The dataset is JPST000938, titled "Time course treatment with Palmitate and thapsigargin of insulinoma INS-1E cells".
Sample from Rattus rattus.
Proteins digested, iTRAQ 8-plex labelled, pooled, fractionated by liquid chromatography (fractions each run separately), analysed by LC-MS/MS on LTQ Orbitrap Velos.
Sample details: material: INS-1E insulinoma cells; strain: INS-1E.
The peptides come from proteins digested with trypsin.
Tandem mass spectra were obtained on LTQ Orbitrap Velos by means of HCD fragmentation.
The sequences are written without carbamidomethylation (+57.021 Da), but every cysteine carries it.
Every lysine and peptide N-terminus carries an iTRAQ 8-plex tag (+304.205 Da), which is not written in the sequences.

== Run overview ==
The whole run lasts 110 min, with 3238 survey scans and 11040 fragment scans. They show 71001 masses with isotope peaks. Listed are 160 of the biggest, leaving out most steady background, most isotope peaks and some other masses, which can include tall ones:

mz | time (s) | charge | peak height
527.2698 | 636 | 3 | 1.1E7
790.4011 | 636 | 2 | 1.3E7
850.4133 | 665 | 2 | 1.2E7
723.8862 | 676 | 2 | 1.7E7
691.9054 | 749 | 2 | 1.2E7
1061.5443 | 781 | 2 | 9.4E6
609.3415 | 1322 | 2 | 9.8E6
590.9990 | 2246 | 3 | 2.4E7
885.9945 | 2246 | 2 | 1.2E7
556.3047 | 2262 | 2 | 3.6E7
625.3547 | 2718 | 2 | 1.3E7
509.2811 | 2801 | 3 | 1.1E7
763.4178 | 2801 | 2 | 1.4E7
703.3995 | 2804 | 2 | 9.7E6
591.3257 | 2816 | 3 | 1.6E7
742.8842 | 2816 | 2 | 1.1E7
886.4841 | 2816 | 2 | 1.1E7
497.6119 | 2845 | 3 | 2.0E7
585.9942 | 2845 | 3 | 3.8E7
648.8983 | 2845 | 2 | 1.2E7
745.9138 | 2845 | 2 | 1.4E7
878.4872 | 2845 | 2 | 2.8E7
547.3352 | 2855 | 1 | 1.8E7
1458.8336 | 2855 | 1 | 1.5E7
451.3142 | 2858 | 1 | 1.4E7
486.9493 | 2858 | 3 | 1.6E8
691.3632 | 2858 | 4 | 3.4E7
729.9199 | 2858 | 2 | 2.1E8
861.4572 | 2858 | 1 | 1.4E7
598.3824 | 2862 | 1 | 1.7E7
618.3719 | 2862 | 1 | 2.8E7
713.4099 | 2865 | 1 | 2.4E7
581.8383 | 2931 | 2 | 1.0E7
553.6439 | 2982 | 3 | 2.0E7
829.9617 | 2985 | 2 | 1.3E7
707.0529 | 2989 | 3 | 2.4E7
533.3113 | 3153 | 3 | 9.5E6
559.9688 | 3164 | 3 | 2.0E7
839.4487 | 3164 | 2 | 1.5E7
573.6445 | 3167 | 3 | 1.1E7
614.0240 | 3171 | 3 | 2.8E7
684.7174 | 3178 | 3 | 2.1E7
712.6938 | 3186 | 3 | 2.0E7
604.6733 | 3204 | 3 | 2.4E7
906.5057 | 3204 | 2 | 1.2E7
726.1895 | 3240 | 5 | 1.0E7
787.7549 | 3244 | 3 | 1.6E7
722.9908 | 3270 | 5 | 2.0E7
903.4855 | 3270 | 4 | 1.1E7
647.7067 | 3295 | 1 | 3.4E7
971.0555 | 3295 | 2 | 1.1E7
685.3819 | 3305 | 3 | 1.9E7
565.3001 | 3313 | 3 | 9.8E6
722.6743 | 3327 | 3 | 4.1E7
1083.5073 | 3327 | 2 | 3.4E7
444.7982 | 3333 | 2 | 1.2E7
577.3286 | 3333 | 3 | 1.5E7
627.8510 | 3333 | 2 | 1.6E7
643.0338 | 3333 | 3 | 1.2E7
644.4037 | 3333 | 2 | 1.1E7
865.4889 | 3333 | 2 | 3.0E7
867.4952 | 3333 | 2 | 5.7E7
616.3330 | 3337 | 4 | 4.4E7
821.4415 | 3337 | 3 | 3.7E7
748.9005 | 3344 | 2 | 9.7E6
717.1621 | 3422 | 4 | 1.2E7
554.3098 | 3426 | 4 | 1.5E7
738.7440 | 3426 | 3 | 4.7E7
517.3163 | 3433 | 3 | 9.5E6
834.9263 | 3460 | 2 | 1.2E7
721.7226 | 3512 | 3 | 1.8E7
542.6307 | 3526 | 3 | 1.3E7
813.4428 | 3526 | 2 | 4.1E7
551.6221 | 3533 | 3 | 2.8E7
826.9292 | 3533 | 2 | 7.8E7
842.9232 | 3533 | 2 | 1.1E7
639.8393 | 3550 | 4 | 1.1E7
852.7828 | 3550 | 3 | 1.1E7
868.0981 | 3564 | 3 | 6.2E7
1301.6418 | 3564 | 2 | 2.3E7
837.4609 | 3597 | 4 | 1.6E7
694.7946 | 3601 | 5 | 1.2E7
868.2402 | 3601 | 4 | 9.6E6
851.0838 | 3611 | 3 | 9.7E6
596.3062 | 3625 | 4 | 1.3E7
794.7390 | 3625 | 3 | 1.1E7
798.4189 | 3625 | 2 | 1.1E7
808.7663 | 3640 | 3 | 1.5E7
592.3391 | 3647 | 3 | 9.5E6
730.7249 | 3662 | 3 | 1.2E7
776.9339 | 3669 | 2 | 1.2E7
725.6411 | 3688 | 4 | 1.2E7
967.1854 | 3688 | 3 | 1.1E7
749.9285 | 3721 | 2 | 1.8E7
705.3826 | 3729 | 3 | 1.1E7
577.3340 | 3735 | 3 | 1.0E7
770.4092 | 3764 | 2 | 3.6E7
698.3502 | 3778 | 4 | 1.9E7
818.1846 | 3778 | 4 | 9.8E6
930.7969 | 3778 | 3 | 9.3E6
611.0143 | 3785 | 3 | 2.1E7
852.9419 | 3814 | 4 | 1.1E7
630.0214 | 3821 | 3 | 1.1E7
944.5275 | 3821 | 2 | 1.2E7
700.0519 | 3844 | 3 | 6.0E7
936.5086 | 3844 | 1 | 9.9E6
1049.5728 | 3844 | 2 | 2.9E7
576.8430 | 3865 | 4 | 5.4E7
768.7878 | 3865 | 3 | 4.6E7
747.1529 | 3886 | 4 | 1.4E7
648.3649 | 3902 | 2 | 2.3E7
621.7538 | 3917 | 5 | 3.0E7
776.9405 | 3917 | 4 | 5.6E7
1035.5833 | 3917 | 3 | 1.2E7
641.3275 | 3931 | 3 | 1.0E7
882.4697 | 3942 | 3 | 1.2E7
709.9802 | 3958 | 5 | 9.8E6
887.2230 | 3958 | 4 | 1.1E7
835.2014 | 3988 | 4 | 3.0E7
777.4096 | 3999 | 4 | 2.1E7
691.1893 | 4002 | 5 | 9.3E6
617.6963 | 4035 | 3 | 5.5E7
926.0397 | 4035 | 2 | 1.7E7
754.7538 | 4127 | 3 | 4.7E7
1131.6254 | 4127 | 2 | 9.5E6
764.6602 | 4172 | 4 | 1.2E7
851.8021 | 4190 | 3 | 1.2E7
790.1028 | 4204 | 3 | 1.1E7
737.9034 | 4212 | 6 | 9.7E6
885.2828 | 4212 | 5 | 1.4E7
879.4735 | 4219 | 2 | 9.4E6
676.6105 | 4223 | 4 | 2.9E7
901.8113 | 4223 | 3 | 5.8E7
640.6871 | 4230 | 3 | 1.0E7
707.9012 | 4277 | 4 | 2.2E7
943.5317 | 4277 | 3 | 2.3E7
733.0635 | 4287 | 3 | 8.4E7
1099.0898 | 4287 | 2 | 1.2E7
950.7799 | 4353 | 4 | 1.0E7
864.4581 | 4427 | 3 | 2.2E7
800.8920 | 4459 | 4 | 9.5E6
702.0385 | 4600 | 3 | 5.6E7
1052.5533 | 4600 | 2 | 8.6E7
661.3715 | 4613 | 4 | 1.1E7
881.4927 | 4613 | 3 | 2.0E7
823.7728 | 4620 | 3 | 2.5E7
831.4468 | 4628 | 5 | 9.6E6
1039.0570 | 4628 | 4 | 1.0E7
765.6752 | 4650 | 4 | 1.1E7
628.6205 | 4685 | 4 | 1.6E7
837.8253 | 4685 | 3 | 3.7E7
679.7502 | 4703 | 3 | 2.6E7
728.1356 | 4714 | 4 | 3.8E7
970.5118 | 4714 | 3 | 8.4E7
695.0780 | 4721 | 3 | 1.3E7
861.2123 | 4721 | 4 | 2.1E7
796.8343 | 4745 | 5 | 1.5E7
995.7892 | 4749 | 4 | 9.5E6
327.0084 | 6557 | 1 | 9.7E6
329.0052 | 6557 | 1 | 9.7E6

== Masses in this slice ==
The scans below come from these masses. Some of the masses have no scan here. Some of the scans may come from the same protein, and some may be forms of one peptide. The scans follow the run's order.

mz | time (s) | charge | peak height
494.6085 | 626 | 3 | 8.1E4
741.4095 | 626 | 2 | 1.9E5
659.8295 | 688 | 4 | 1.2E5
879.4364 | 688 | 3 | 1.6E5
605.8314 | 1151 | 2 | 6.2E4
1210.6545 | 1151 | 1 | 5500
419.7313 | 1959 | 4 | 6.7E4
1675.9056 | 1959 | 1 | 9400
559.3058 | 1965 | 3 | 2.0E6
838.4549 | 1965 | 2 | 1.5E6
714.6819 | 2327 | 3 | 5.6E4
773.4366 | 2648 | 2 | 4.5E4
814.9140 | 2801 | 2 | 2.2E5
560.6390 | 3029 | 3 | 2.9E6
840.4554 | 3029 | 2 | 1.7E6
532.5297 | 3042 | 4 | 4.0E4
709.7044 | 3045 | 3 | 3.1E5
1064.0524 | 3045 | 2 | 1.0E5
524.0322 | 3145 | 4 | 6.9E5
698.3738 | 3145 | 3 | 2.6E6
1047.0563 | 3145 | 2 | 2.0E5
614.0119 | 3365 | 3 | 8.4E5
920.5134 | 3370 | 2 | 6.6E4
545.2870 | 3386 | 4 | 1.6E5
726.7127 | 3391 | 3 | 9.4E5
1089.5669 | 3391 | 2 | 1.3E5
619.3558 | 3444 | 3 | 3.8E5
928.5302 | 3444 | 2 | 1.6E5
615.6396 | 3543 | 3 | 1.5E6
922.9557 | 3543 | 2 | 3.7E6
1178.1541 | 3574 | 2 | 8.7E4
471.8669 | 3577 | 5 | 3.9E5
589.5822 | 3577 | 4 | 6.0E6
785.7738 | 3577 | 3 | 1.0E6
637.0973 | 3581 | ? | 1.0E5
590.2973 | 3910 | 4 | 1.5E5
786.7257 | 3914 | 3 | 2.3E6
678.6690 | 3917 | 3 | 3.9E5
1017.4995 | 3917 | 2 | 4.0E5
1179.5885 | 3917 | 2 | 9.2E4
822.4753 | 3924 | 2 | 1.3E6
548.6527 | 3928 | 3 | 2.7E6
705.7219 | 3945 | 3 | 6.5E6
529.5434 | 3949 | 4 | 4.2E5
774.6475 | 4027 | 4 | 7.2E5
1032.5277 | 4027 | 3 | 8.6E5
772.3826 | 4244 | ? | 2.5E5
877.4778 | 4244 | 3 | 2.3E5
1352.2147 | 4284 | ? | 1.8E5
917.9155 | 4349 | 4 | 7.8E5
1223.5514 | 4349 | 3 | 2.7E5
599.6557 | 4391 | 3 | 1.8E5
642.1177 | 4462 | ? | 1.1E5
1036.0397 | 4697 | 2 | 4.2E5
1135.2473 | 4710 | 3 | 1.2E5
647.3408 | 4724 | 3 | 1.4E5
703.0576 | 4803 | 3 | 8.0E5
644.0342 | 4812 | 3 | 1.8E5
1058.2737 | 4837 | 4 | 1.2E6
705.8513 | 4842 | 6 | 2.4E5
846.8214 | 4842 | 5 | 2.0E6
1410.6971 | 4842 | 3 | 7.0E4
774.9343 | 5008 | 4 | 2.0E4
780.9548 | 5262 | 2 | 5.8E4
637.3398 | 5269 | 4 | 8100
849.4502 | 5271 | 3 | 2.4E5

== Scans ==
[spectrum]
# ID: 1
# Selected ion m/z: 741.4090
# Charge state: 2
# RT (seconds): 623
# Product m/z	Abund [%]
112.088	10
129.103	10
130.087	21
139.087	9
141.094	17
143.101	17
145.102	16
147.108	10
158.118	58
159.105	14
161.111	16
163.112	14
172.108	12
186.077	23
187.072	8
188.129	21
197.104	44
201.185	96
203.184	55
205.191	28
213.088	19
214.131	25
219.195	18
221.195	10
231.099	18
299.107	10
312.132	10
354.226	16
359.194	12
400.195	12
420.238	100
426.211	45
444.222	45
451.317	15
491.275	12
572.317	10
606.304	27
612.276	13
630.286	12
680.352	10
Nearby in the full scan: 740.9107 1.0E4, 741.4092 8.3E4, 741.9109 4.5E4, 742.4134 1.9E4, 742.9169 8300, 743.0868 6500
Peptide candidates:
1) DADGRPDK, 99%
Fragment ions:
112.088,immonium R-NH3
420.238,b1
451.317,y1
491.275,b2
606.304,b3

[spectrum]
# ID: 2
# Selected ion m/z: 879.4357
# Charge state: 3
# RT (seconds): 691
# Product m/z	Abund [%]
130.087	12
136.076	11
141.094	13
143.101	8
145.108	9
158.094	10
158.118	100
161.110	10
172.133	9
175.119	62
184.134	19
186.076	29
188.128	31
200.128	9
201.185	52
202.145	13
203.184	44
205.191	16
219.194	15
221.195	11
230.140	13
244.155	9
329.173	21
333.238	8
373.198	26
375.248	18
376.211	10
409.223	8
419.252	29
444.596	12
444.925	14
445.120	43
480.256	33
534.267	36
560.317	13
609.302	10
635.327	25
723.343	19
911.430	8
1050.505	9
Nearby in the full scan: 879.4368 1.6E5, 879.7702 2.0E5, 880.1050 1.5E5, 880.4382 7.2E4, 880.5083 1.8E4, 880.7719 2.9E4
Peptide candidates:
1) NTDEKEEDTSRNEAYAR, 99%
Fragment ions:
136.076,immonium Y
158.094,y1-NH3
175.119,y1
409.223,y3
419.252,b1
480.256,y4
534.267,y9²⁺
609.302,y5
635.327,b3
723.343,y6
1050.505,y9-NH3

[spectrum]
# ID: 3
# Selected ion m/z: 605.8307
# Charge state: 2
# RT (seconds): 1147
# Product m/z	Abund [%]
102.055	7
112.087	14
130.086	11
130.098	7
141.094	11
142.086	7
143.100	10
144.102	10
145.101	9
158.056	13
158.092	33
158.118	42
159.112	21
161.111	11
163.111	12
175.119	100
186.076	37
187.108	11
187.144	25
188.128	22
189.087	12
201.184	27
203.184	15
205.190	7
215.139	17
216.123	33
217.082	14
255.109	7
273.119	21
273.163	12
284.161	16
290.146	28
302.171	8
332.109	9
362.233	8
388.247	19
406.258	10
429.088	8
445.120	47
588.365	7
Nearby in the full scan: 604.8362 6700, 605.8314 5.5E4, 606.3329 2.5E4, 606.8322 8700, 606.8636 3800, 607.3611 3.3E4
Peptide candidates:
1) TLSVSEDR, 90%
Fragment ions:
102.055,immonium E
112.087,immonium R-NH3
158.092,y1-NH3
175.119,y1
273.119,y2-NH3
290.146,y2
332.109,int SED
406.258,b1
588.365,b3-H2O

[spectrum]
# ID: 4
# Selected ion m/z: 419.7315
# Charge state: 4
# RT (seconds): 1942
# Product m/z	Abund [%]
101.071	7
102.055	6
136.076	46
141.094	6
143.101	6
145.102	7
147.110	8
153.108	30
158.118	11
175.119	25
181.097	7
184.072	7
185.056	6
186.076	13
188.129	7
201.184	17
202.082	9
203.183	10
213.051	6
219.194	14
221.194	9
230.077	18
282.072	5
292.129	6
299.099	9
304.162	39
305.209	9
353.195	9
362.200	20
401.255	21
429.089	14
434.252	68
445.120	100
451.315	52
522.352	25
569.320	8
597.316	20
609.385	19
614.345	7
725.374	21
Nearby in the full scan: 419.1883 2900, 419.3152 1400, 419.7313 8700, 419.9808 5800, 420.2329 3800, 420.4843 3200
Peptide candidates:
1) EYQLNDSAK, 99%
Fragment ions:
101.071,immonium Q
102.055,immonium E
136.076,immonium Y
305.209,intact tag
434.252,b1
451.315,y1
522.352,y2
569.320,a2
597.316,b2
609.385,y3
725.374,b3

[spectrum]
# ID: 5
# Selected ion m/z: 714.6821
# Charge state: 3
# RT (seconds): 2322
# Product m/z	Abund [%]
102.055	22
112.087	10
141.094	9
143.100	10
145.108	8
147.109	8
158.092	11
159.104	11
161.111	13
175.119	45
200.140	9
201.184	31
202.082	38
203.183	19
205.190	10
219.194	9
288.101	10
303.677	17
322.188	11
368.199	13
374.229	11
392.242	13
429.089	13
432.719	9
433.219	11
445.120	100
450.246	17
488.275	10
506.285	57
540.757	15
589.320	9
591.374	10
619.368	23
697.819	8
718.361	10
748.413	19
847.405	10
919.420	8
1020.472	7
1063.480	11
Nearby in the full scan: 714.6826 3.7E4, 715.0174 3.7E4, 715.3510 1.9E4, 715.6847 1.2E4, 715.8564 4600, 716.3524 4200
Peptide candidates:
1) SNIEANESEEERQFR, 99%
Fragment ions:
102.055,immonium E
112.087,immonium R-NH3
158.092,y1-NH3
175.119,y1
303.677,y4²⁺
322.188,y2
368.199,y5²⁺
392.242,b1
432.719,y6²⁺
433.219,y3-NH3
450.246,y3
488.275,b2-H2O
506.285,b2
540.757,y8²⁺
589.320,y4-NH3
591.374,a3
619.368,b3
697.819,y11²⁺
718.361,y5-NH3
748.413,b4
847.405,y6-NH3
1063.480,y8-NH3

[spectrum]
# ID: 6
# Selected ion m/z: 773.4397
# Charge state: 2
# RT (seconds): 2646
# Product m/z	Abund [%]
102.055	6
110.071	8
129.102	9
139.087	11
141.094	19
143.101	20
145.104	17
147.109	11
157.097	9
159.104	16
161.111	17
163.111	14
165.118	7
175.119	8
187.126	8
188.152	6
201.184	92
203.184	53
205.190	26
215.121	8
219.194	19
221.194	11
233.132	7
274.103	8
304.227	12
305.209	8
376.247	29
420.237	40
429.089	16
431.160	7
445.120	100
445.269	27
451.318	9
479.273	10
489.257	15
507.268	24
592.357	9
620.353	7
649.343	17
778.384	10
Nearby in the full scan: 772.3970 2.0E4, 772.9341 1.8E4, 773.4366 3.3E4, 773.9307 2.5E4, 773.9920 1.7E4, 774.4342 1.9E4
Peptide candidates:
1) ATGDEFAVK, 90%
Fragment ions:
102.055,immonium E
305.209,intact tag
376.247,b1
451.318,y1
649.343,b4
778.384,b5

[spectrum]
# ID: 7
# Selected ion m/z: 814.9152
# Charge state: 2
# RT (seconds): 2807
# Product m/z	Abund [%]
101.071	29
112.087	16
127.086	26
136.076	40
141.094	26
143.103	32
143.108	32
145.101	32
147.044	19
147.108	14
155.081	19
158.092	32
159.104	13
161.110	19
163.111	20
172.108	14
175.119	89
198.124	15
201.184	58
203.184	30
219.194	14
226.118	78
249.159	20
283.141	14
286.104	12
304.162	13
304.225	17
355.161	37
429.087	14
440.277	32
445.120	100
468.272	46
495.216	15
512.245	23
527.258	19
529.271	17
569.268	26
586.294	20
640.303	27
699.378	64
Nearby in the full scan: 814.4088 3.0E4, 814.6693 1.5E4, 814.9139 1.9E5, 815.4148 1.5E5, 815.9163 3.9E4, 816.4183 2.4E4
Peptide candidates:
1) YIM(+15.99)SDLGPQER, 99%
Fragment ions:
101.071,immonium Q
112.087,immonium R-NH3
136.076,immonium Y
158.092,y1-NH3
175.119,y1
283.141,int GPQ
304.162,y2
355.161,int PQE
440.277,a1
468.272,b1
512.245,y4-NH3
529.271,y4
569.268,y5-NH3
586.294,y5
699.378,y6

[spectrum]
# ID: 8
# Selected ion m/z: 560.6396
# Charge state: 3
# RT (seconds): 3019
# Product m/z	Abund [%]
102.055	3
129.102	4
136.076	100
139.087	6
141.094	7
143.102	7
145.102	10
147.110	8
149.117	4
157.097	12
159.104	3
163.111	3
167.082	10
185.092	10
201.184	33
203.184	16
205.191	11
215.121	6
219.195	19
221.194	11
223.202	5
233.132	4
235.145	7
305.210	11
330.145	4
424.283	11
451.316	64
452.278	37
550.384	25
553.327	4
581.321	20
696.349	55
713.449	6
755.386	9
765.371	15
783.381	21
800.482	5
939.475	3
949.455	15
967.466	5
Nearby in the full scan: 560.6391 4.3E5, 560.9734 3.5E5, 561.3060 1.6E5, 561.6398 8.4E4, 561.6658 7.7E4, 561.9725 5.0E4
Peptide candidates:
1) FEDSPSYVK, 99%
Fragment ions:
102.055,immonium E
136.076,immonium Y
157.097,int SP-CO
167.082,int SP-H2O
185.092,int SP
305.210,intact tag
424.283,a1
451.316,y1
452.278,b1
550.384,y2
553.327,a2
581.321,b2
696.349,b3
713.449,y3
755.386,a4
765.371,b4-H2O
783.381,b4
800.482,y4
939.475,a6
949.455,b6-H2O
967.466,b6

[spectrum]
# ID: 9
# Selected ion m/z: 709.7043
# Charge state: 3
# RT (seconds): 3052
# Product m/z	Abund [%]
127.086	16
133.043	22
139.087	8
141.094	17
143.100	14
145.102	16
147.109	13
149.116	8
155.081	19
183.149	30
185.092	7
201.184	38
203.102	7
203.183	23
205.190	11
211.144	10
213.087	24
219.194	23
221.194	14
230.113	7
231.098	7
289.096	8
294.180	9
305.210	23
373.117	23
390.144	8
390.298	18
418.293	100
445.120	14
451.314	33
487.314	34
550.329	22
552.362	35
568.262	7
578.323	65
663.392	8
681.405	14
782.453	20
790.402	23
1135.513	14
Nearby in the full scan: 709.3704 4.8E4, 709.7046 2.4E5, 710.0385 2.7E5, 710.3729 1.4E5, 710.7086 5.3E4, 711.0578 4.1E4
Peptide candidates:
1) ICPDCQGPLTETK, 99%
Fragment ions:
127.086,int GP-CO
133.043,immonium C(cam)
155.081,int GP
183.149,int PL-CO
185.092,int PD-CO
203.102,int TE-CO
211.144,int PL
213.087,int PD
231.098,int TE
289.096,int CQ
305.210,intact tag
373.117,int CPD
390.298,a1
418.293,b1
451.314,y1
550.329,a2
552.362,y2
578.323,b2
663.392,y3-H2O
681.405,y3
782.453,y4
790.402,b4
1135.513,b7

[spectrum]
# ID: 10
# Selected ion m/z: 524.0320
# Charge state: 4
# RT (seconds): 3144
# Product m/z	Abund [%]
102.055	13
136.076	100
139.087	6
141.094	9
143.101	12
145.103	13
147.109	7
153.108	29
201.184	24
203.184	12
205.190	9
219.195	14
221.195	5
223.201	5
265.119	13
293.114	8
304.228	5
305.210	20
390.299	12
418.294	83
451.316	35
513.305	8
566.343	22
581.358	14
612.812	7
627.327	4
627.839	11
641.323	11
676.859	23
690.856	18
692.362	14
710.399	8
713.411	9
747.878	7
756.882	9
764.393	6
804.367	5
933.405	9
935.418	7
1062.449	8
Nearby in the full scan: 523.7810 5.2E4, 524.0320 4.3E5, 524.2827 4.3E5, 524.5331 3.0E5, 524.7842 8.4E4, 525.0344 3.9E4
Peptide candidates:
1) IYEENDRGVFDK, 99%
Fragment ions:
102.055,immonium E
136.076,immonium Y
265.119,int YE-CO
293.114,int YE
305.210,intact tag
390.299,a1
418.294,b1
451.316,y1
513.305,y6²⁺
566.343,y2
581.358,b2
612.812,b7²⁺
627.839,y8²⁺
641.323,b8²⁺
690.856,b9²⁺
692.362,y9²⁺
710.399,b3
713.411,y3
747.878,y10-H2O²⁺
756.882,y10²⁺
764.393,b10²⁺

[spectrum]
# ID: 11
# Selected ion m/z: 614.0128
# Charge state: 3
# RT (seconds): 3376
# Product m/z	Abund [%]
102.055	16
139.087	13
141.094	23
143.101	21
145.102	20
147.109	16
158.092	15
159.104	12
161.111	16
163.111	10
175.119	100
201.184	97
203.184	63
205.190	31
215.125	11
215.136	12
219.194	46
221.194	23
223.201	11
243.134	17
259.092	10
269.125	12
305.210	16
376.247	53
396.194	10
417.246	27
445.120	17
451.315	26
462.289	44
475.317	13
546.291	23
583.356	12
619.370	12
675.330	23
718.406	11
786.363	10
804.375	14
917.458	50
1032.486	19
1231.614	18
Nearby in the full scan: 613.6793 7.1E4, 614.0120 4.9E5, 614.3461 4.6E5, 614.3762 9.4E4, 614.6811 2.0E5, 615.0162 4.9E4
Peptide candidates:
1) AKDLEEELER, 99%
Fragment ions:
102.055,immonium E
158.092,y1-NH3
175.119,y1
305.210,intact tag
376.247,b1
417.246,y3
462.289,b3²⁺
546.291,y4
583.356,b5²⁺
675.330,y5
786.363,y6-H2O
804.375,y6
917.458,y7
1032.486,y8

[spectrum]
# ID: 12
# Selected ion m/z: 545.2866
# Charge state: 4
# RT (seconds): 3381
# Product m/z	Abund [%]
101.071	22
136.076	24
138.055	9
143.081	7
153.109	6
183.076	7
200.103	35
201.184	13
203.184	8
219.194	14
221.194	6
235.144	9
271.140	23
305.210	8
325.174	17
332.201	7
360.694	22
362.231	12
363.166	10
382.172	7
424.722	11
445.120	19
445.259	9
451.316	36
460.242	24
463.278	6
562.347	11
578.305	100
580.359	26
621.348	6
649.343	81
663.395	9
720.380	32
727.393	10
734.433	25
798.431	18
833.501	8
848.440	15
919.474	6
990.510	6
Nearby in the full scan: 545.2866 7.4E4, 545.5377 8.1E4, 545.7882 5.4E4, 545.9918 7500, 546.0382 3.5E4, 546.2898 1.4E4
Peptide candidates:
1) GTDAAQAAQYVAM(+15.99)EK, 99%
Fragment ions:
101.071,immonium Q
136.076,immonium Y
143.081,int AA
200.103,int AQ
271.140,int AAQ
305.210,intact tag
362.231,b1
363.166,int AQY
451.316,y1
463.278,b2
562.347,y2-H2O
578.305,b3
580.359,y2
621.348,a4
649.343,b4
663.395,y3-CH4SO
720.380,b5
727.393,y3
734.433,y4-CH4SO
798.431,y4
833.501,y5-CH4SO
848.440,b6
919.474,b7
990.510,b8

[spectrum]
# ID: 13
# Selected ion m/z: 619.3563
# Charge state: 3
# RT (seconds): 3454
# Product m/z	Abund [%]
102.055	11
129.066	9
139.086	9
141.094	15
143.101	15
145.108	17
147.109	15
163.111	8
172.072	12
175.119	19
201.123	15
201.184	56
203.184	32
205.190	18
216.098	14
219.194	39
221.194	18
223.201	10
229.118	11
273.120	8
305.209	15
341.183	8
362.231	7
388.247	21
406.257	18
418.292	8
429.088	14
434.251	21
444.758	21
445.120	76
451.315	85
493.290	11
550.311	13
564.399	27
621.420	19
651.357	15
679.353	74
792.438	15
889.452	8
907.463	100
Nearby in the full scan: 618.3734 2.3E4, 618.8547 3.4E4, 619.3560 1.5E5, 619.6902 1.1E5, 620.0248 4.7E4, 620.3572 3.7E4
Peptide candidates:
1) TSGELDITNGLK, 99%
Fragment ions:
102.055,immonium E
273.120,int TNG
305.209,intact tag
406.257,b1
451.315,y1
493.290,b2
550.311,b3
564.399,y2
621.420,y3
651.357,a4
679.353,b4
792.438,b5
889.452,b6-H2O
907.463,b6

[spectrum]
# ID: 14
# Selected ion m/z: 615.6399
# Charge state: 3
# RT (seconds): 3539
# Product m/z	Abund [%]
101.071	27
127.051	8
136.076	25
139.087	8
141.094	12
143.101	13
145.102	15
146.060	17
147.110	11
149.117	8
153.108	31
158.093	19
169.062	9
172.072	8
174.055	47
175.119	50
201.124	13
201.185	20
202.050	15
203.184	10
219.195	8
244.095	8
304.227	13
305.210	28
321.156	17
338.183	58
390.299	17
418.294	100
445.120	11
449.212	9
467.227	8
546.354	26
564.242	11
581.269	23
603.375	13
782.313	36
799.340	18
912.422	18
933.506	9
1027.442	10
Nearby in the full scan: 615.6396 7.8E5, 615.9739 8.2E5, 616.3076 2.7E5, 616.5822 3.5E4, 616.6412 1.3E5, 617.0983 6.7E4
Peptide candidates:
1) LQGNTDLW(+31.99)NEYR, 90%
Fragment ions:
101.071,immonium Q
136.076,immonium Y
158.093,y1-NH3
172.072,int GN
175.119,y1
244.095,int NE
305.210,intact tag
321.156,y2-NH3
338.183,y2
390.299,a1
418.294,b1
449.212,y3-H2O
467.227,y3
546.354,b2
564.242,y4-NH3
581.269,y4
603.375,b3
782.313,y5-NH3
799.340,y5
912.422,y6
933.506,b6
1027.442,y7

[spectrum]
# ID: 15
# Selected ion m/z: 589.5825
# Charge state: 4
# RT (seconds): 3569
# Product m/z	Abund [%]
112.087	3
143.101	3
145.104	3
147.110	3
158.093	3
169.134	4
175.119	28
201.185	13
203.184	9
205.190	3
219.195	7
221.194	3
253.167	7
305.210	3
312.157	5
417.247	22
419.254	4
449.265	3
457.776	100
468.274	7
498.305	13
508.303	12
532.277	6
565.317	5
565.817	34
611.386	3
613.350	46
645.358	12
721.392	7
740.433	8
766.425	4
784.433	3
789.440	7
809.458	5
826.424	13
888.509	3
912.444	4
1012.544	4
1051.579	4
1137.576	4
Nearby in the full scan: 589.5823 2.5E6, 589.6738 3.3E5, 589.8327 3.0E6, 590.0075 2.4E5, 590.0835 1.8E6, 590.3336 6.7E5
Peptide candidates:
1) YKDDPVDLRLDIER, 99%
Fragment ions:
112.087,immonium R-NH3
158.093,y1-NH3
175.119,y1
305.210,intact tag
312.157,int DPV
417.247,y3
449.265,y7-NH3²⁺
457.776,y7²⁺
468.274,b1
498.305,int DLRL
508.303,b3²⁺
532.277,y4
565.817,b4²⁺
613.350,y10²⁺
645.358,y5
721.392,b7²⁺
784.433,y6-NH3
1012.544,y8-NH3

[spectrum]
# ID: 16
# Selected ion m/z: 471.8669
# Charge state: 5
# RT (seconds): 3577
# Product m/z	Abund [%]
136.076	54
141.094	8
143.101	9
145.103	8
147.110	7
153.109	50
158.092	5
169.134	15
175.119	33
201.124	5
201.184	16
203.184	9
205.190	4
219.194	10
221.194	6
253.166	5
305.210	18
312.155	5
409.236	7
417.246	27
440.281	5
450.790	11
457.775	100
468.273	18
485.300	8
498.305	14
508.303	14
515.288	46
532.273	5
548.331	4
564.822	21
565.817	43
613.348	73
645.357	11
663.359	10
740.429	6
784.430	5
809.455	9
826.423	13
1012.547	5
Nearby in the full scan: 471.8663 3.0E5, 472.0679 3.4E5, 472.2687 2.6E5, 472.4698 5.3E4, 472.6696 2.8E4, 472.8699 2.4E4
The same neutral mass as scan 15, in a different charge state and at about the same time. The peaks in common include scan 15's b3²⁺, b4²⁺, y1, y3, y4, y5, y7²⁺ and y10²⁺.
Peptide candidates:
1) YKDDPVDLRLDIER, 99%
Fragment ions:
136.076,immonium Y
158.092,y1-NH3
175.119,y1
305.210,intact tag
312.155,int DPV
409.236,y10³⁺
417.246,y3
440.281,a1
450.790,b2²⁺
457.775,y7²⁺
468.273,b1
498.305,int DLRL
508.303,b3²⁺
515.288,y8²⁺
532.273,y4
548.331,int KD
564.822,y9²⁺
565.817,b4²⁺
613.348,y10²⁺
645.357,y5
663.359,int KDD
784.430,y6-NH3
1012.547,y8-NH3

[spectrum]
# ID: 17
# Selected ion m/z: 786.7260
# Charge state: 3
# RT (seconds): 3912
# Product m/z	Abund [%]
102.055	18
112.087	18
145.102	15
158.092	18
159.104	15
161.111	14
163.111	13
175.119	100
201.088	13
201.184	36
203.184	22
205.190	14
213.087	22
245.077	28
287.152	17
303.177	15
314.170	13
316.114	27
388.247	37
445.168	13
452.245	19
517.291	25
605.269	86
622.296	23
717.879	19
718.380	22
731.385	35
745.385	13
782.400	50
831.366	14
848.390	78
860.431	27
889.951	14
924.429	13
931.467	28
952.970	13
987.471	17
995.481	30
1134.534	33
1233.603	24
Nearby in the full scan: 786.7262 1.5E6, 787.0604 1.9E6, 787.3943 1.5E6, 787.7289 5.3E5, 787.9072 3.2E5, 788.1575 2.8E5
Peptide candidates:
1) M(+15.99)EVDEALVFRPEW(+31.99)TQR, 85%
2) anything else, 15%
Fragment ions:
102.055,immonium E
112.087,immonium R-NH3
158.092,y1-NH3
175.119,y1
201.088,int EA
245.077,int DE
303.177,y2
314.170,int EAL
316.114,int DEA
445.168,int PEW(+31.99)
452.245,b1
517.291,b2-CH4SO
605.269,y4-NH3
622.296,y4
717.879,y11²⁺
718.380,y11²⁺ 13C
731.385,b4-CH4SO
782.400,y12²⁺
831.366,y6-NH3
848.390,y6
860.431,b12-NH3²⁺
924.429,b5
931.467,b6-CH4SO
987.471,y7-NH3
1134.534,y8-NH3
1233.603,y9-NH3

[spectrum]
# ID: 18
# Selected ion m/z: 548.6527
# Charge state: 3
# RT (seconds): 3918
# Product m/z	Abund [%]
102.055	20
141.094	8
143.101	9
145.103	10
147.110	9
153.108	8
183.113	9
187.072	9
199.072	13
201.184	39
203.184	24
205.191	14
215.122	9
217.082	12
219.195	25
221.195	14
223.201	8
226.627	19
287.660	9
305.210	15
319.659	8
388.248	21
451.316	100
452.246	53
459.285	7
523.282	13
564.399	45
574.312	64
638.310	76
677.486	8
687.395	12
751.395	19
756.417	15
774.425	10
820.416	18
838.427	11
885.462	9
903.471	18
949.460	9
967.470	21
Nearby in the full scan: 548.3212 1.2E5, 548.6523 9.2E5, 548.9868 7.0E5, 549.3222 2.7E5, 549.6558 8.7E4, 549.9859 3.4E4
Peptide candidates:
1) M(+15.99)ADLSELLK, 99%
Fragment ions:
102.055,immonium E
187.072,int AD
199.072,int SE-H2O
217.082,int SE
305.210,intact tag
451.316,y1
452.246,b1
459.285,b2-CH4SO
523.282,b2
564.399,y2
574.312,b3-CH4SO
638.310,b3
677.486,y3
687.395,b4-CH4SO
751.395,b4
774.425,b5-CH4SO
820.416,b5-H2O
838.427,b5
903.471,b6-CH4SO
949.460,b6-H2O
967.470,b6

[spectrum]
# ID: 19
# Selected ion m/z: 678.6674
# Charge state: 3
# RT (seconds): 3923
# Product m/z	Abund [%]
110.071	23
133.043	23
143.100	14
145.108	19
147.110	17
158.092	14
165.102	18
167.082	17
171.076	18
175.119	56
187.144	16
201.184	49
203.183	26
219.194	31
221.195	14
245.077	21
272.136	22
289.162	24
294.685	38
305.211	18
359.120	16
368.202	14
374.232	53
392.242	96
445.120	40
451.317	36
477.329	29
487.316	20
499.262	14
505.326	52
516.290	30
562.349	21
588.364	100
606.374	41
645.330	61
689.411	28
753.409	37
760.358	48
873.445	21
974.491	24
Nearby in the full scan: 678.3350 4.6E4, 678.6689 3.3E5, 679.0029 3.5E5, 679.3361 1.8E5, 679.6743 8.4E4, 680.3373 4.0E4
Peptide candidates:
1) SITM(+15.99)FCTLDENLNR, 99%
Fragment ions:
133.043,immonium C(cam)
158.092,y1-NH3
175.119,y1
245.077,int DE
272.136,y2-NH3
289.162,y2
305.211,intact tag
359.120,int DEN
392.242,b1
477.329,a2
487.316,b2-H2O
499.262,y4-NH3
505.326,b2
516.290,y4
588.364,b3-H2O
606.374,b3
645.330,y5
689.411,b4-CH4SO
753.409,b4
760.358,y6
873.445,y7
974.491,y8

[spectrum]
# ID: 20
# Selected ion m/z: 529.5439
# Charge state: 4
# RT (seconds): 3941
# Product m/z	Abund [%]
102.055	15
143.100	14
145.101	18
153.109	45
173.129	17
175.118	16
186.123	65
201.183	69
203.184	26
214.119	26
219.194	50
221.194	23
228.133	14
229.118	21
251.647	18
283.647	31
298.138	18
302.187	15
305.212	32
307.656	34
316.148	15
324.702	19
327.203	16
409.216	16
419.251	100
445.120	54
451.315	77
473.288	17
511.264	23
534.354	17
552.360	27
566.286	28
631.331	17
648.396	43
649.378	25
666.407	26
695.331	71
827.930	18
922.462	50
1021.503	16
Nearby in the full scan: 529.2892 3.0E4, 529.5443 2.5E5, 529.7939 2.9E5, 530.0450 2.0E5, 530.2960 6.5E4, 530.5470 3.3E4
Peptide candidates:
1) NM(+15.99)ELNVLDSLNTK, 99%
Fragment ions:
102.055,immonium E
186.123,int NV-CO
214.119,int NV
228.133,int LN
229.118,int LD
298.138,int LDS-H2O
305.212,intact tag
316.148,int LDS
324.702,y3-H2O²⁺
327.203,int LNV
419.251,b1
451.315,y1
534.354,y2-H2O
552.360,y2
566.286,b2
631.331,b3-CH4SO
648.396,y3-H2O
649.378,y3-NH3
666.407,y3
695.331,b3
922.462,b5
1021.503,b6

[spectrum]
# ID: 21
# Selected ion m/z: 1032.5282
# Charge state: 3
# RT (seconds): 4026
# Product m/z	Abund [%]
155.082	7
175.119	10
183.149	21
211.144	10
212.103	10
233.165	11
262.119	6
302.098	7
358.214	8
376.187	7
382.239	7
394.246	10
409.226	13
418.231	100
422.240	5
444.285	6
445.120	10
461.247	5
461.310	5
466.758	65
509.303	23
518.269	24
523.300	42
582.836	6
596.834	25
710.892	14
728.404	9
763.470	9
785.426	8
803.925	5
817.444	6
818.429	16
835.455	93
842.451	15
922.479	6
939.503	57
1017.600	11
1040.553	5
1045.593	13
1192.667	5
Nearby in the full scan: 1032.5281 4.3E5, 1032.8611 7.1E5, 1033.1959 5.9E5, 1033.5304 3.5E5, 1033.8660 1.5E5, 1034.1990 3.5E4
Peptide candidates:
1) RTGTDPIFIDADFNSTTPGGPIGGQTR, 99%
Fragment ions:
155.082,int PG
175.119,y1
183.149,int PI-CO
211.144,int PI
212.103,int PGG
262.119,int FN
302.098,int DAD
358.214,int PIF
376.187,int FID
409.226,b5-H2O²⁺
418.231,b5²⁺
422.240,int PGGPI
461.247,y4
461.310,b1
466.758,b6²⁺
518.269,y5
523.300,b7²⁺
596.834,b8²⁺
710.892,b10²⁺
728.404,y7
785.426,y8
803.925,b12²⁺
817.444,b5-H2O
818.429,b5-NH3
835.455,b5
842.451,y9
922.479,y10-NH3
939.503,y10
1017.600,a7
1040.553,y11
1045.593,b7
1192.667,b8

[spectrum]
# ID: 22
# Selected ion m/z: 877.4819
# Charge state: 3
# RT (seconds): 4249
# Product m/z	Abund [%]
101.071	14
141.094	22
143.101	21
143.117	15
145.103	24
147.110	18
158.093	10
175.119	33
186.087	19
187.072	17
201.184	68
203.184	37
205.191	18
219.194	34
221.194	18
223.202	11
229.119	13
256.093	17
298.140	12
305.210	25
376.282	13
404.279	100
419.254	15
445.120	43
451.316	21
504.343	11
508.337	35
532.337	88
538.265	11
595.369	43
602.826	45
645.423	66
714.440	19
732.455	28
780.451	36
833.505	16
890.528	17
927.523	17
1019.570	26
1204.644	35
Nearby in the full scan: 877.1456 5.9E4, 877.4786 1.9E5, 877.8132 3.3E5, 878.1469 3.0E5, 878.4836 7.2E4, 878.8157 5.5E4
Peptide candidates:
1) VQLSTGEQGIIDSAFGQSGK, 99%
Fragment ions:
101.071,immonium Q
158.093,int QG-CO
186.087,int QG
187.072,int GE
229.119,int ID
305.210,intact tag
376.282,a1
404.279,b1
451.316,y1
504.343,a2
508.337,y2
532.337,b2
595.369,y3
645.423,b3
714.440,b4-H2O
732.455,b4
780.451,y5
833.505,b5
890.528,b6
927.523,y6
1019.570,b7
1204.644,b9

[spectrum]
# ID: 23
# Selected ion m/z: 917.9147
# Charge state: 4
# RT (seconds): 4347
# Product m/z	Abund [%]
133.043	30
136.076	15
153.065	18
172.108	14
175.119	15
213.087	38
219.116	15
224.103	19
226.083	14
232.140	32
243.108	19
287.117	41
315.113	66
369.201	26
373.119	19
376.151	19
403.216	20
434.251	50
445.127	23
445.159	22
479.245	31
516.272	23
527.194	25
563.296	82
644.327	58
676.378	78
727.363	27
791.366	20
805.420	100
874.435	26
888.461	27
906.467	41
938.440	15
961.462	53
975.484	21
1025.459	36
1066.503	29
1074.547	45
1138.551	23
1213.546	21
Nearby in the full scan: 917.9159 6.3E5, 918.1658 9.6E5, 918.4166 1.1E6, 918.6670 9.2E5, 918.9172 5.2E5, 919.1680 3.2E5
Peptide candidates:
1) EELETCM(+15.99)VNQSPGCPDYSILSFM(+15.99)GAFHGR, 99%
Fragment ions:
133.043,immonium C(cam)
136.076,immonium Y
175.119,y1
213.087,int PD
219.116,int AF
232.140,y2
243.108,int NQ
315.113,int PGC
369.201,y3
373.119,int CPD
376.151,int PDY
434.251,b1
516.272,y4
527.194,int PGCPD
563.296,b2
644.327,y6
676.378,b3
727.363,y7-CH4SO
791.366,y7
805.420,b4
874.435,y8-CH4SO
888.461,b5-H2O
906.467,b5
938.440,y8
961.462,y9-CH4SO
1025.459,y9
1066.503,b6
1074.547,y10-CH4SO
1138.551,y10
1213.546,b7

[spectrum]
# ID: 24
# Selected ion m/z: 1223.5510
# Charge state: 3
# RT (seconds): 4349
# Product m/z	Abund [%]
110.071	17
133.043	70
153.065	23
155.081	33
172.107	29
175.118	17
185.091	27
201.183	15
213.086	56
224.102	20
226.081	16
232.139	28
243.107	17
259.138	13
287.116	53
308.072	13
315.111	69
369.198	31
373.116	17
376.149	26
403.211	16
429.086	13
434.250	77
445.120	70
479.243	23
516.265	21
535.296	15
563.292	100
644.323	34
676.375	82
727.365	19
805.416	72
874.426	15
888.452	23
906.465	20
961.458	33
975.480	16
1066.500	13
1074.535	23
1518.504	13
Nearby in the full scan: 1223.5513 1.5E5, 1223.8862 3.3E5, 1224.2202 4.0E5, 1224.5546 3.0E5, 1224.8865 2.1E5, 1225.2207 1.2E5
The same neutral mass as scan 23, at another charge and at about the same time. The peaks in common include scan 23's b4, b5, b6, y1, y2, y3, y4 and y6.
Peptide candidates:
1) EELETCM(+15.99)VNQSPGCPDYSILSFM(+15.99)GAFHGR, 90%
Fragment ions:
110.071,immonium H
133.043,immonium C(cam)
155.081,int PG
175.118,y1
185.091,int SP
213.086,int PD
232.139,y2
243.107,int NQ
308.072,int CM(+15.99)
315.111,int PGC
369.198,y3
373.116,int CPD
376.149,int PDY
434.250,b1
516.265,y4
535.296,a2
563.292,b2
644.323,y6
676.375,b3
727.365,y7-CH4SO
805.416,b4
874.426,y8-CH4SO
888.452,b5-H2O
906.465,b5
961.458,y9-CH4SO
1066.500,b6
1074.535,y10-CH4SO

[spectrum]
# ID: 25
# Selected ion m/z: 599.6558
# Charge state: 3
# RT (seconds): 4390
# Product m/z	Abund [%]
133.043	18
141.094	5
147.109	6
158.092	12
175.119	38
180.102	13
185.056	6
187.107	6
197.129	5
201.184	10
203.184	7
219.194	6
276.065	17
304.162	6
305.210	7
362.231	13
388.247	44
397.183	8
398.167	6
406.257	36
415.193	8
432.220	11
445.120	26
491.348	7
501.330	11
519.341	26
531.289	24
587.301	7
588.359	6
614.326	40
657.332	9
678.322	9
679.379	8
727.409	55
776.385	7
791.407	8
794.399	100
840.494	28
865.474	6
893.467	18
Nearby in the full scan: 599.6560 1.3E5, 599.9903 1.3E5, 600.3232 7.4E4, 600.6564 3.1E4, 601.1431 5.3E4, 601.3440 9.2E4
Peptide candidates:
1) TLCDVILM(+15.99)VQER, 99%
Fragment ions:
133.043,immonium C(cam)
158.092,y1-NH3
175.119,y1
276.065,int CD
304.162,y2
305.210,intact tag
406.257,b1
415.193,y3-NH3
432.220,y3
491.348,a2
501.330,b2-H2O
519.341,b2
531.289,y4
614.326,y5-CH4SO
678.322,y5
679.379,b3
727.409,y6-CH4SO
776.385,b4-H2O
791.407,y6
794.399,b4
840.494,y7-CH4SO
865.474,a5
893.467,b5

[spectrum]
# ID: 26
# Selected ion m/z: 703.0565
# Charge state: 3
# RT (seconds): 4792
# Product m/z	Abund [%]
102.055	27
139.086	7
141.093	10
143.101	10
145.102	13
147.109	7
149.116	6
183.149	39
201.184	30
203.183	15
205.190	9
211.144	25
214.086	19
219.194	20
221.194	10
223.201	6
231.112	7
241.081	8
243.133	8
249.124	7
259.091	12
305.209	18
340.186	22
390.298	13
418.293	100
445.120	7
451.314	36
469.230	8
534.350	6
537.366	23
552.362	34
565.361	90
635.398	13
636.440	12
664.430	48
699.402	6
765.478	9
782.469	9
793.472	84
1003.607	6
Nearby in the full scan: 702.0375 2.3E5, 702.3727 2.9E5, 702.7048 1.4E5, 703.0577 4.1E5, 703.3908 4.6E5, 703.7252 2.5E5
Peptide candidates:
1) LFVEPLEEFM(+15.99)TK, 99%
Fragment ions:
102.055,immonium E
183.149,int PL-CO
211.144,int PL
241.081,int EE-H2O
243.133,int LE
259.091,int EE
305.209,intact tag
340.186,int EPL
390.298,a1
418.293,b1
451.314,y1
469.230,int EPLE
534.350,y2-H2O
537.366,a2
552.362,y2
565.361,b2
635.398,y3-CH4SO
636.440,a3
664.430,b3
699.402,y3
765.478,a4
782.469,y4-CH4SO
793.472,b4
1003.607,b6

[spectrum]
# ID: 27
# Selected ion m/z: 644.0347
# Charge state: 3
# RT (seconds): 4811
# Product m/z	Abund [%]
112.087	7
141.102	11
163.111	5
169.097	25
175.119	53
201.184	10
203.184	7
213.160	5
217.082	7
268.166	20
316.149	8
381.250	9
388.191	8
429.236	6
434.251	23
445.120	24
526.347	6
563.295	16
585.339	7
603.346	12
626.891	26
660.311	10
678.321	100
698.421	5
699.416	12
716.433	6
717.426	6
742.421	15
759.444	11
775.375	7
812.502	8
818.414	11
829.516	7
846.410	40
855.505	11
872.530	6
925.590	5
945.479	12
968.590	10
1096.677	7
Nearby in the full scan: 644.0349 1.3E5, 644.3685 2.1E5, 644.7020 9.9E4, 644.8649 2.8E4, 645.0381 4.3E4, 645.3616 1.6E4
Peptide candidates:
1) EEDPAVLISEVLRR, 99%
Fragment ions:
112.087,immonium R-NH3
141.102,int PA-CO
169.097,int PA
175.119,y1
213.160,int VL
217.082,int SE
268.166,int PAV
316.149,int SEV
381.250,int PAVL
429.236,int ISEV
434.251,b1
526.347,y4-NH3
563.295,b2
626.891,y11²⁺
660.311,b3-H2O
678.321,b3
742.421,y6-NH3
759.444,y6
775.375,b4
818.414,a5
846.410,b5
855.505,y7-NH3
872.530,y7
945.479,b6
968.590,y8-NH3

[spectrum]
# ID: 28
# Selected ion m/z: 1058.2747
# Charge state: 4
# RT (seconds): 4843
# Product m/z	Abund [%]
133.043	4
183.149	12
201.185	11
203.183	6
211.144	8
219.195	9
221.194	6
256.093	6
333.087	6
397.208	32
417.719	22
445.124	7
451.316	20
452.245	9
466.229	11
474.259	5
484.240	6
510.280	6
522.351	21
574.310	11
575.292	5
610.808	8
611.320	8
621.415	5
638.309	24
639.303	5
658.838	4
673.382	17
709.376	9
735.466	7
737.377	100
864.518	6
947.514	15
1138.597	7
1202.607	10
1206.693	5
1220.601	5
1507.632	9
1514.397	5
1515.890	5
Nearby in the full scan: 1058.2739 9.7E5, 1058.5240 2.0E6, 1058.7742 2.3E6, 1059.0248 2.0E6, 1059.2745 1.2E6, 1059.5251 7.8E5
Peptide candidates:
1) M(+15.99)GEVPLADSILCDGLTDAFHNYHM(+15.99)GITAENVAK, 90%
Fragment ions:
133.043,immonium C(cam)
183.149,int PL-CO
211.144,int PL
333.087,int CDG
397.208,int PLAD
451.316,y1
452.245,b1
484.240,int PLADS
510.280,y7-NH3²⁺
522.351,y2
574.310,b3-CH4SO
621.415,y3
638.309,b3
639.303,b3 13C
673.382,b4-CH4SO
709.376,a4
735.466,y4
737.377,b4
947.514,b6
1202.607,b9-H2O
1206.693,y9
1220.601,b9

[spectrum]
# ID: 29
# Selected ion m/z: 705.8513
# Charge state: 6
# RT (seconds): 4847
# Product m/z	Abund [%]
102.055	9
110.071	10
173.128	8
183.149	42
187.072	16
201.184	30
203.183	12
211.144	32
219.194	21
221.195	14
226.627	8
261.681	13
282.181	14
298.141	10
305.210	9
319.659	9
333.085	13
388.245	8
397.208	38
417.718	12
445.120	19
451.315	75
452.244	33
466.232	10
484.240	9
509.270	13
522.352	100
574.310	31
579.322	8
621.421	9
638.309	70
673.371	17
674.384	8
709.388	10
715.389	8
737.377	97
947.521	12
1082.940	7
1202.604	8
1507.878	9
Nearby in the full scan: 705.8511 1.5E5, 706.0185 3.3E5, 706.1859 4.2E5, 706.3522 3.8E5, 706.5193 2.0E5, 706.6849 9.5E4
The same neutral mass as scan 28, in a different charge state and at about the same time. The peaks in common include that scan's b1, b3, b4, b6, y1, y2 and y3.
Peptide candidates:
1) M(+15.99)GEVPLADSILCDGLTDAFHNYHM(+15.99)GITAENVAK, 90%
Fragment ions:
102.055,immonium E
110.071,immonium H
183.149,int PL-CO
187.072,int GE
211.144,int PL
261.681,y2²⁺
282.181,int PLA
305.210,intact tag
333.085,int CDG
397.208,int PLAD
451.315,y1
452.244,b1
484.240,int PLADS
509.270,b2
522.352,y2
574.310,b3-CH4SO
621.421,y3
638.309,b3
673.371,b4-CH4SO
674.384,b4-CH4SO 13C
709.388,a4
737.377,b4
947.521,b6
1202.604,b9-H2O

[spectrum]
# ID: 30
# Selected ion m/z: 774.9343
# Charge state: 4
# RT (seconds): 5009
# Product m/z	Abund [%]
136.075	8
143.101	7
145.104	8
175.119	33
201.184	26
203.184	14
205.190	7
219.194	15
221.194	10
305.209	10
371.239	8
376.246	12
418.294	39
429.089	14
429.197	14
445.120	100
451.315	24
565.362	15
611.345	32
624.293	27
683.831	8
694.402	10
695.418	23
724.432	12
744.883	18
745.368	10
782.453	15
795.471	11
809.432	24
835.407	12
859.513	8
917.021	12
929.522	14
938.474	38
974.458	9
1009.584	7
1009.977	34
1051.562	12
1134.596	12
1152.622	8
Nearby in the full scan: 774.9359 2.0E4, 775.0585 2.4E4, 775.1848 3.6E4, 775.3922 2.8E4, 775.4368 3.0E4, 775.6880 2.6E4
Peptide candidates:
1) LFEDELTLDNLTRPQLVALCK, 99%
Fragment ions:
305.209,intact tag
371.239,int LTR
418.294,b1
451.315,y1
565.362,b2
611.345,y2
694.402,b3
724.432,y3
795.471,y4
809.432,b4
938.474,b5
1051.562,b6
1134.596,b7-H2O
1152.622,b7

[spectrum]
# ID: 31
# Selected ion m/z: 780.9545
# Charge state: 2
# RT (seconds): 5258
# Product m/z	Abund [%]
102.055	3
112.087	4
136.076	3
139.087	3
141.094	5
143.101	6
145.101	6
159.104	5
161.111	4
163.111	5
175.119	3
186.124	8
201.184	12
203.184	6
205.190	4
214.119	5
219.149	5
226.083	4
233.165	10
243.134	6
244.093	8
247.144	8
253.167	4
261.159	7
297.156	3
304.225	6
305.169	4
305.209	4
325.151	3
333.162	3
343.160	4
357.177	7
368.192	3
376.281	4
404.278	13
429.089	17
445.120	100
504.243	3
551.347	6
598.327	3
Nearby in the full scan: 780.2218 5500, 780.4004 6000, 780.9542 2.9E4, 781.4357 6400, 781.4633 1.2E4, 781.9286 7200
Peptide candidates:
1) AVSGSSLPVGINR, 60%
2) VFLHQIAAAMR, 10%
3) anything else, 30%
Fragment ions, assuming the first:
112.087,immonium R-NH3
175.119,y1
305.209,intact tag

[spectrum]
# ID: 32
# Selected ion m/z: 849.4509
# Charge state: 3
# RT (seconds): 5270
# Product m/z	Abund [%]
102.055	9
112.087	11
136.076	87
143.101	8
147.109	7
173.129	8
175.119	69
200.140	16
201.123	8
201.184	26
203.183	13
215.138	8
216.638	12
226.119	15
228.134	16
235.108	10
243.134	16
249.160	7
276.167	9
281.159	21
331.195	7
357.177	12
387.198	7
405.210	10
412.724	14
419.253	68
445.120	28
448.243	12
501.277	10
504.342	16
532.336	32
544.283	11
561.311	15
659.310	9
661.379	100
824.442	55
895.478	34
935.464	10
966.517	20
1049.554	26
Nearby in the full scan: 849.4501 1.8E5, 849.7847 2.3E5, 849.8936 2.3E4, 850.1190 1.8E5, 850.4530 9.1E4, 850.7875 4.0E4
Peptide candidates:
1) NLEYAATVLESVYIDETRR, 99%
Fragment ions:
102.055,immonium E
112.087,immonium R-NH3
136.076,immonium Y
173.129,int TV-CO
175.119,y1
201.123,int TV
215.138,int LE-CO
216.638,y3²⁺
235.108,int YA
243.134,int LE
281.159,y4²⁺
387.198,int ETR
419.253,b1
504.342,a2
532.336,b2
544.283,y4-NH3
561.311,y4
659.310,y5-NH3
661.379,b3
824.442,b4
895.478,b5
935.464,y7-NH3
966.517,b6
1049.554,b7-H2O

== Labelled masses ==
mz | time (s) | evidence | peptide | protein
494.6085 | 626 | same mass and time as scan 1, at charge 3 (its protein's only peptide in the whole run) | DADGRPDK | Usp15 (rests on one peptide)
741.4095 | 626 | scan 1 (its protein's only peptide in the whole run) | DADGRPDK | Usp15 (rests on one peptide)
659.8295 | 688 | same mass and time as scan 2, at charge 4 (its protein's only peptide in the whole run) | NTDEKEEDTSRNEAYAR | Nol8 (rests on one peptide)
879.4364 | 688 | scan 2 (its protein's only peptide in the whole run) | NTDEKEEDTSRNEAYAR | Nol8 (rests on one peptide)
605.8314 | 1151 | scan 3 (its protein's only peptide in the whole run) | TLSVSEDR | Fbxw2 (rests on one peptide)
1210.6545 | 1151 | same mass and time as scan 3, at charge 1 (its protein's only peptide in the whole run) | TLSVSEDR | Fbxw2 (rests on one peptide)
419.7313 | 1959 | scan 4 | EYQLNDSAK | Gnao1
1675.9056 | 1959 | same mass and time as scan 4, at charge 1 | EYQLNDSAK | Gnao1
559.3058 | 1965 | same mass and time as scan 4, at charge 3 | EYQLNDSAK | Gnao1
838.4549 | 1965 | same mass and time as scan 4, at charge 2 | EYQLNDSAK | Gnao1
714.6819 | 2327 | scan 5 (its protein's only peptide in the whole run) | SNIEANESEEERQFR | Capns1 (rests on one peptide)
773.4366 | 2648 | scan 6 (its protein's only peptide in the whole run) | ATGDEFAVK | Phkg2 (rests on one peptide)
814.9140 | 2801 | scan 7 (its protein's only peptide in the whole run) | YIM(+15.99)SDLGPQER | Tshz1 (rests on one peptide)
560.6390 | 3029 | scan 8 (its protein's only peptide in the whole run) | FEDSPSYVK | Smarca5 (rests on one peptide)
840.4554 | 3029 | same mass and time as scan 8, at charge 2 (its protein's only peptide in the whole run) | FEDSPSYVK | Smarca5 (rests on one peptide)
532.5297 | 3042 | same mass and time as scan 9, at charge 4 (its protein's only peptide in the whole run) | ICPDCQGPLTETK | Pars2 (rests on one peptide)
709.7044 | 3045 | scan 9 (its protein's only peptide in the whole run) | ICPDCQGPLTETK | Pars2 (rests on one peptide)
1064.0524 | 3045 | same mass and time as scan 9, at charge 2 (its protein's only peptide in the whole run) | ICPDCQGPLTETK | Pars2 (rests on one peptide)
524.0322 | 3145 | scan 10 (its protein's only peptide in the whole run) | IYEENDRGVFDK | Scg3 (rests on one peptide)
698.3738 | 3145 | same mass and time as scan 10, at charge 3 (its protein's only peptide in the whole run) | IYEENDRGVFDK | Scg3 (rests on one peptide)
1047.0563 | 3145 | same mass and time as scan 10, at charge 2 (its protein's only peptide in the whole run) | IYEENDRGVFDK | Scg3 (rests on one peptide)
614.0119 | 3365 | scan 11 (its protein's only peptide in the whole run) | AKDLEEELER | Mia2 (rests on one peptide)
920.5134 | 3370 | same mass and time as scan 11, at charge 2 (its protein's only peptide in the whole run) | AKDLEEELER | Mia2 (rests on one peptide)
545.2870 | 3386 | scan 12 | GTDAAQAAQYVAM(+15.99)EK | Etl4
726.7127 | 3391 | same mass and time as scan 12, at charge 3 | GTDAAQAAQYVAM(+15.99)EK | Etl4
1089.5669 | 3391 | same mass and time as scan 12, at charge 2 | GTDAAQAAQYVAM(+15.99)EK | Etl4
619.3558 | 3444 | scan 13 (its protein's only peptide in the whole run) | TSGELDITNGLK | Usp16 (rests on one peptide)
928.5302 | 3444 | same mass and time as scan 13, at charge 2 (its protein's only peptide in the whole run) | TSGELDITNGLK | Usp16 (rests on one peptide)
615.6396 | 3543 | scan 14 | LQGNTDLW(+31.99)NEYR | Epm2aip1
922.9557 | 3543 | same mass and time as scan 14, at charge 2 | LQGNTDLW(+31.99)NEYR | Epm2aip1
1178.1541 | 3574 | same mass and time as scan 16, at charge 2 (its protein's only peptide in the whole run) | YKDDPVDLRLDIER | Thrap3 (rests on one peptide)
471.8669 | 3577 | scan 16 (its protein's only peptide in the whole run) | YKDDPVDLRLDIER | Thrap3 (rests on one peptide)
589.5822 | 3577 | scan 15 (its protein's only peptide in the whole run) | YKDDPVDLRLDIER | Thrap3 (rests on one peptide)
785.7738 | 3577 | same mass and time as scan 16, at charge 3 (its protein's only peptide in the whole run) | YKDDPVDLRLDIER | Thrap3 (rests on one peptide)
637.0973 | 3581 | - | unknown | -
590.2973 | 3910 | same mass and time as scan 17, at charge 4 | M(+15.99)EVDEALVFRPEW(+31.99)TQR | Epm2aip1
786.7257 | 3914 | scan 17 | M(+15.99)EVDEALVFRPEW(+31.99)TQR | Epm2aip1
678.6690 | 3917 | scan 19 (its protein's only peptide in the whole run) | SITM(+15.99)FCTLDENLNR | Ssh2 (rests on one peptide)
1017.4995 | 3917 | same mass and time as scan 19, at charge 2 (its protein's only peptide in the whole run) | SITM(+15.99)FCTLDENLNR | Ssh2 (rests on one peptide)
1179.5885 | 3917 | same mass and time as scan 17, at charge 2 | M(+15.99)EVDEALVFRPEW(+31.99)TQR | Epm2aip1
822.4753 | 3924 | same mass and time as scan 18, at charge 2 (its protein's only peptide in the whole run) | M(+15.99)ADLSELLK | Hmox2 (rests on one peptide)
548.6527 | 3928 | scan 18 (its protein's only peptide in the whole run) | M(+15.99)ADLSELLK | Hmox2 (rests on one peptide)
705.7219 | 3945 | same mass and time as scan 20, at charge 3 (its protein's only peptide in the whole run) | NM(+15.99)ELNVLDSLNTK | Ap3d1 (rests on one peptide)
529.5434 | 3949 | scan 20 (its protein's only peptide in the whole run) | NM(+15.99)ELNVLDSLNTK | Ap3d1 (rests on one peptide)
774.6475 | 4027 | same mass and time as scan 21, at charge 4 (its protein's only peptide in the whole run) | RTGTDPIFIDADFNSTTPGGPIGGQTR | Surf4 (rests on one peptide)
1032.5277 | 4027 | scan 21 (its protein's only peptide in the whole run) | RTGTDPIFIDADFNSTTPGGPIGGQTR | Surf4 (rests on one peptide)
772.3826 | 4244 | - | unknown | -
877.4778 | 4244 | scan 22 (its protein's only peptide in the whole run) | VQLSTGEQGIIDSAFGQSGK | Eefsec (rests on one peptide)
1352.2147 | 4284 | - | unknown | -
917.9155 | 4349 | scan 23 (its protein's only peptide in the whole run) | EELETCM(+15.99)VNQSPGCPDYSILSFM(+15.99)GAFHGR | Abat (rests on one peptide)
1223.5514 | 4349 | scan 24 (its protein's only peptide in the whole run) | EELETCM(+15.99)VNQSPGCPDYSILSFM(+15.99)GAFHGR | Abat (rests on one peptide)
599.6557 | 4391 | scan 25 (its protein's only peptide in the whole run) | TLCDVILM(+15.99)VQER | Klhl7 (rests on one peptide)
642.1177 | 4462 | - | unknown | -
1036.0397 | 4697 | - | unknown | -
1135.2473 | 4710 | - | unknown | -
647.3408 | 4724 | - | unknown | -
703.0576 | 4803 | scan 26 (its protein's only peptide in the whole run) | LFVEPLEEFM(+15.99)TK | Cog3 (rests on one peptide)
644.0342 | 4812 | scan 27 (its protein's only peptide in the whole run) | EEDPAVLISEVLRR | Mtfr1l (rests on one peptide)
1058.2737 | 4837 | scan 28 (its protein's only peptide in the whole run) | M(+15.99)GEVPLADSILCDGLTDAFHNYHM(+15.99)GITAENVAK | Acat2 (rests on one peptide)
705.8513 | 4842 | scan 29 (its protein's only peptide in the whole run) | M(+15.99)GEVPLADSILCDGLTDAFHNYHM(+15.99)GITAENVAK | Acat2 (rests on one peptide)
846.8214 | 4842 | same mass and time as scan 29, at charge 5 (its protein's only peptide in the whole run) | M(+15.99)GEVPLADSILCDGLTDAFHNYHM(+15.99)GITAENVAK | Acat2 (rests on one peptide)
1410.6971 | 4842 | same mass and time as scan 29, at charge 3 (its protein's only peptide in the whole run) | M(+15.99)GEVPLADSILCDGLTDAFHNYHM(+15.99)GITAENVAK | Acat2 (rests on one peptide)
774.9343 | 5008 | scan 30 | LFEDELTLDNLTRPQLVALCK | Letm1
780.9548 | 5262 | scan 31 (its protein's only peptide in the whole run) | AVSGSSLPVGINR (uncertain) | Rapgef1, if the peptide is right (rests on one peptide)
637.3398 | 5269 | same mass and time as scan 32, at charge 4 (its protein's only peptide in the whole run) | NLEYAATVLESVYIDETRR | Pde1c (rests on one peptide)
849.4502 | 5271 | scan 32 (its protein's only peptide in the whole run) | NLEYAATVLESVYIDETRR | Pde1c (rests on one peptide)

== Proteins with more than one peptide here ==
- Scans 14 and 17: 2 peptides of RCG25289 (Epm2aip1, A6I3J2, Rattus norvegicus). These scans cover residues 10-25 and 511-522 of its 640 residues.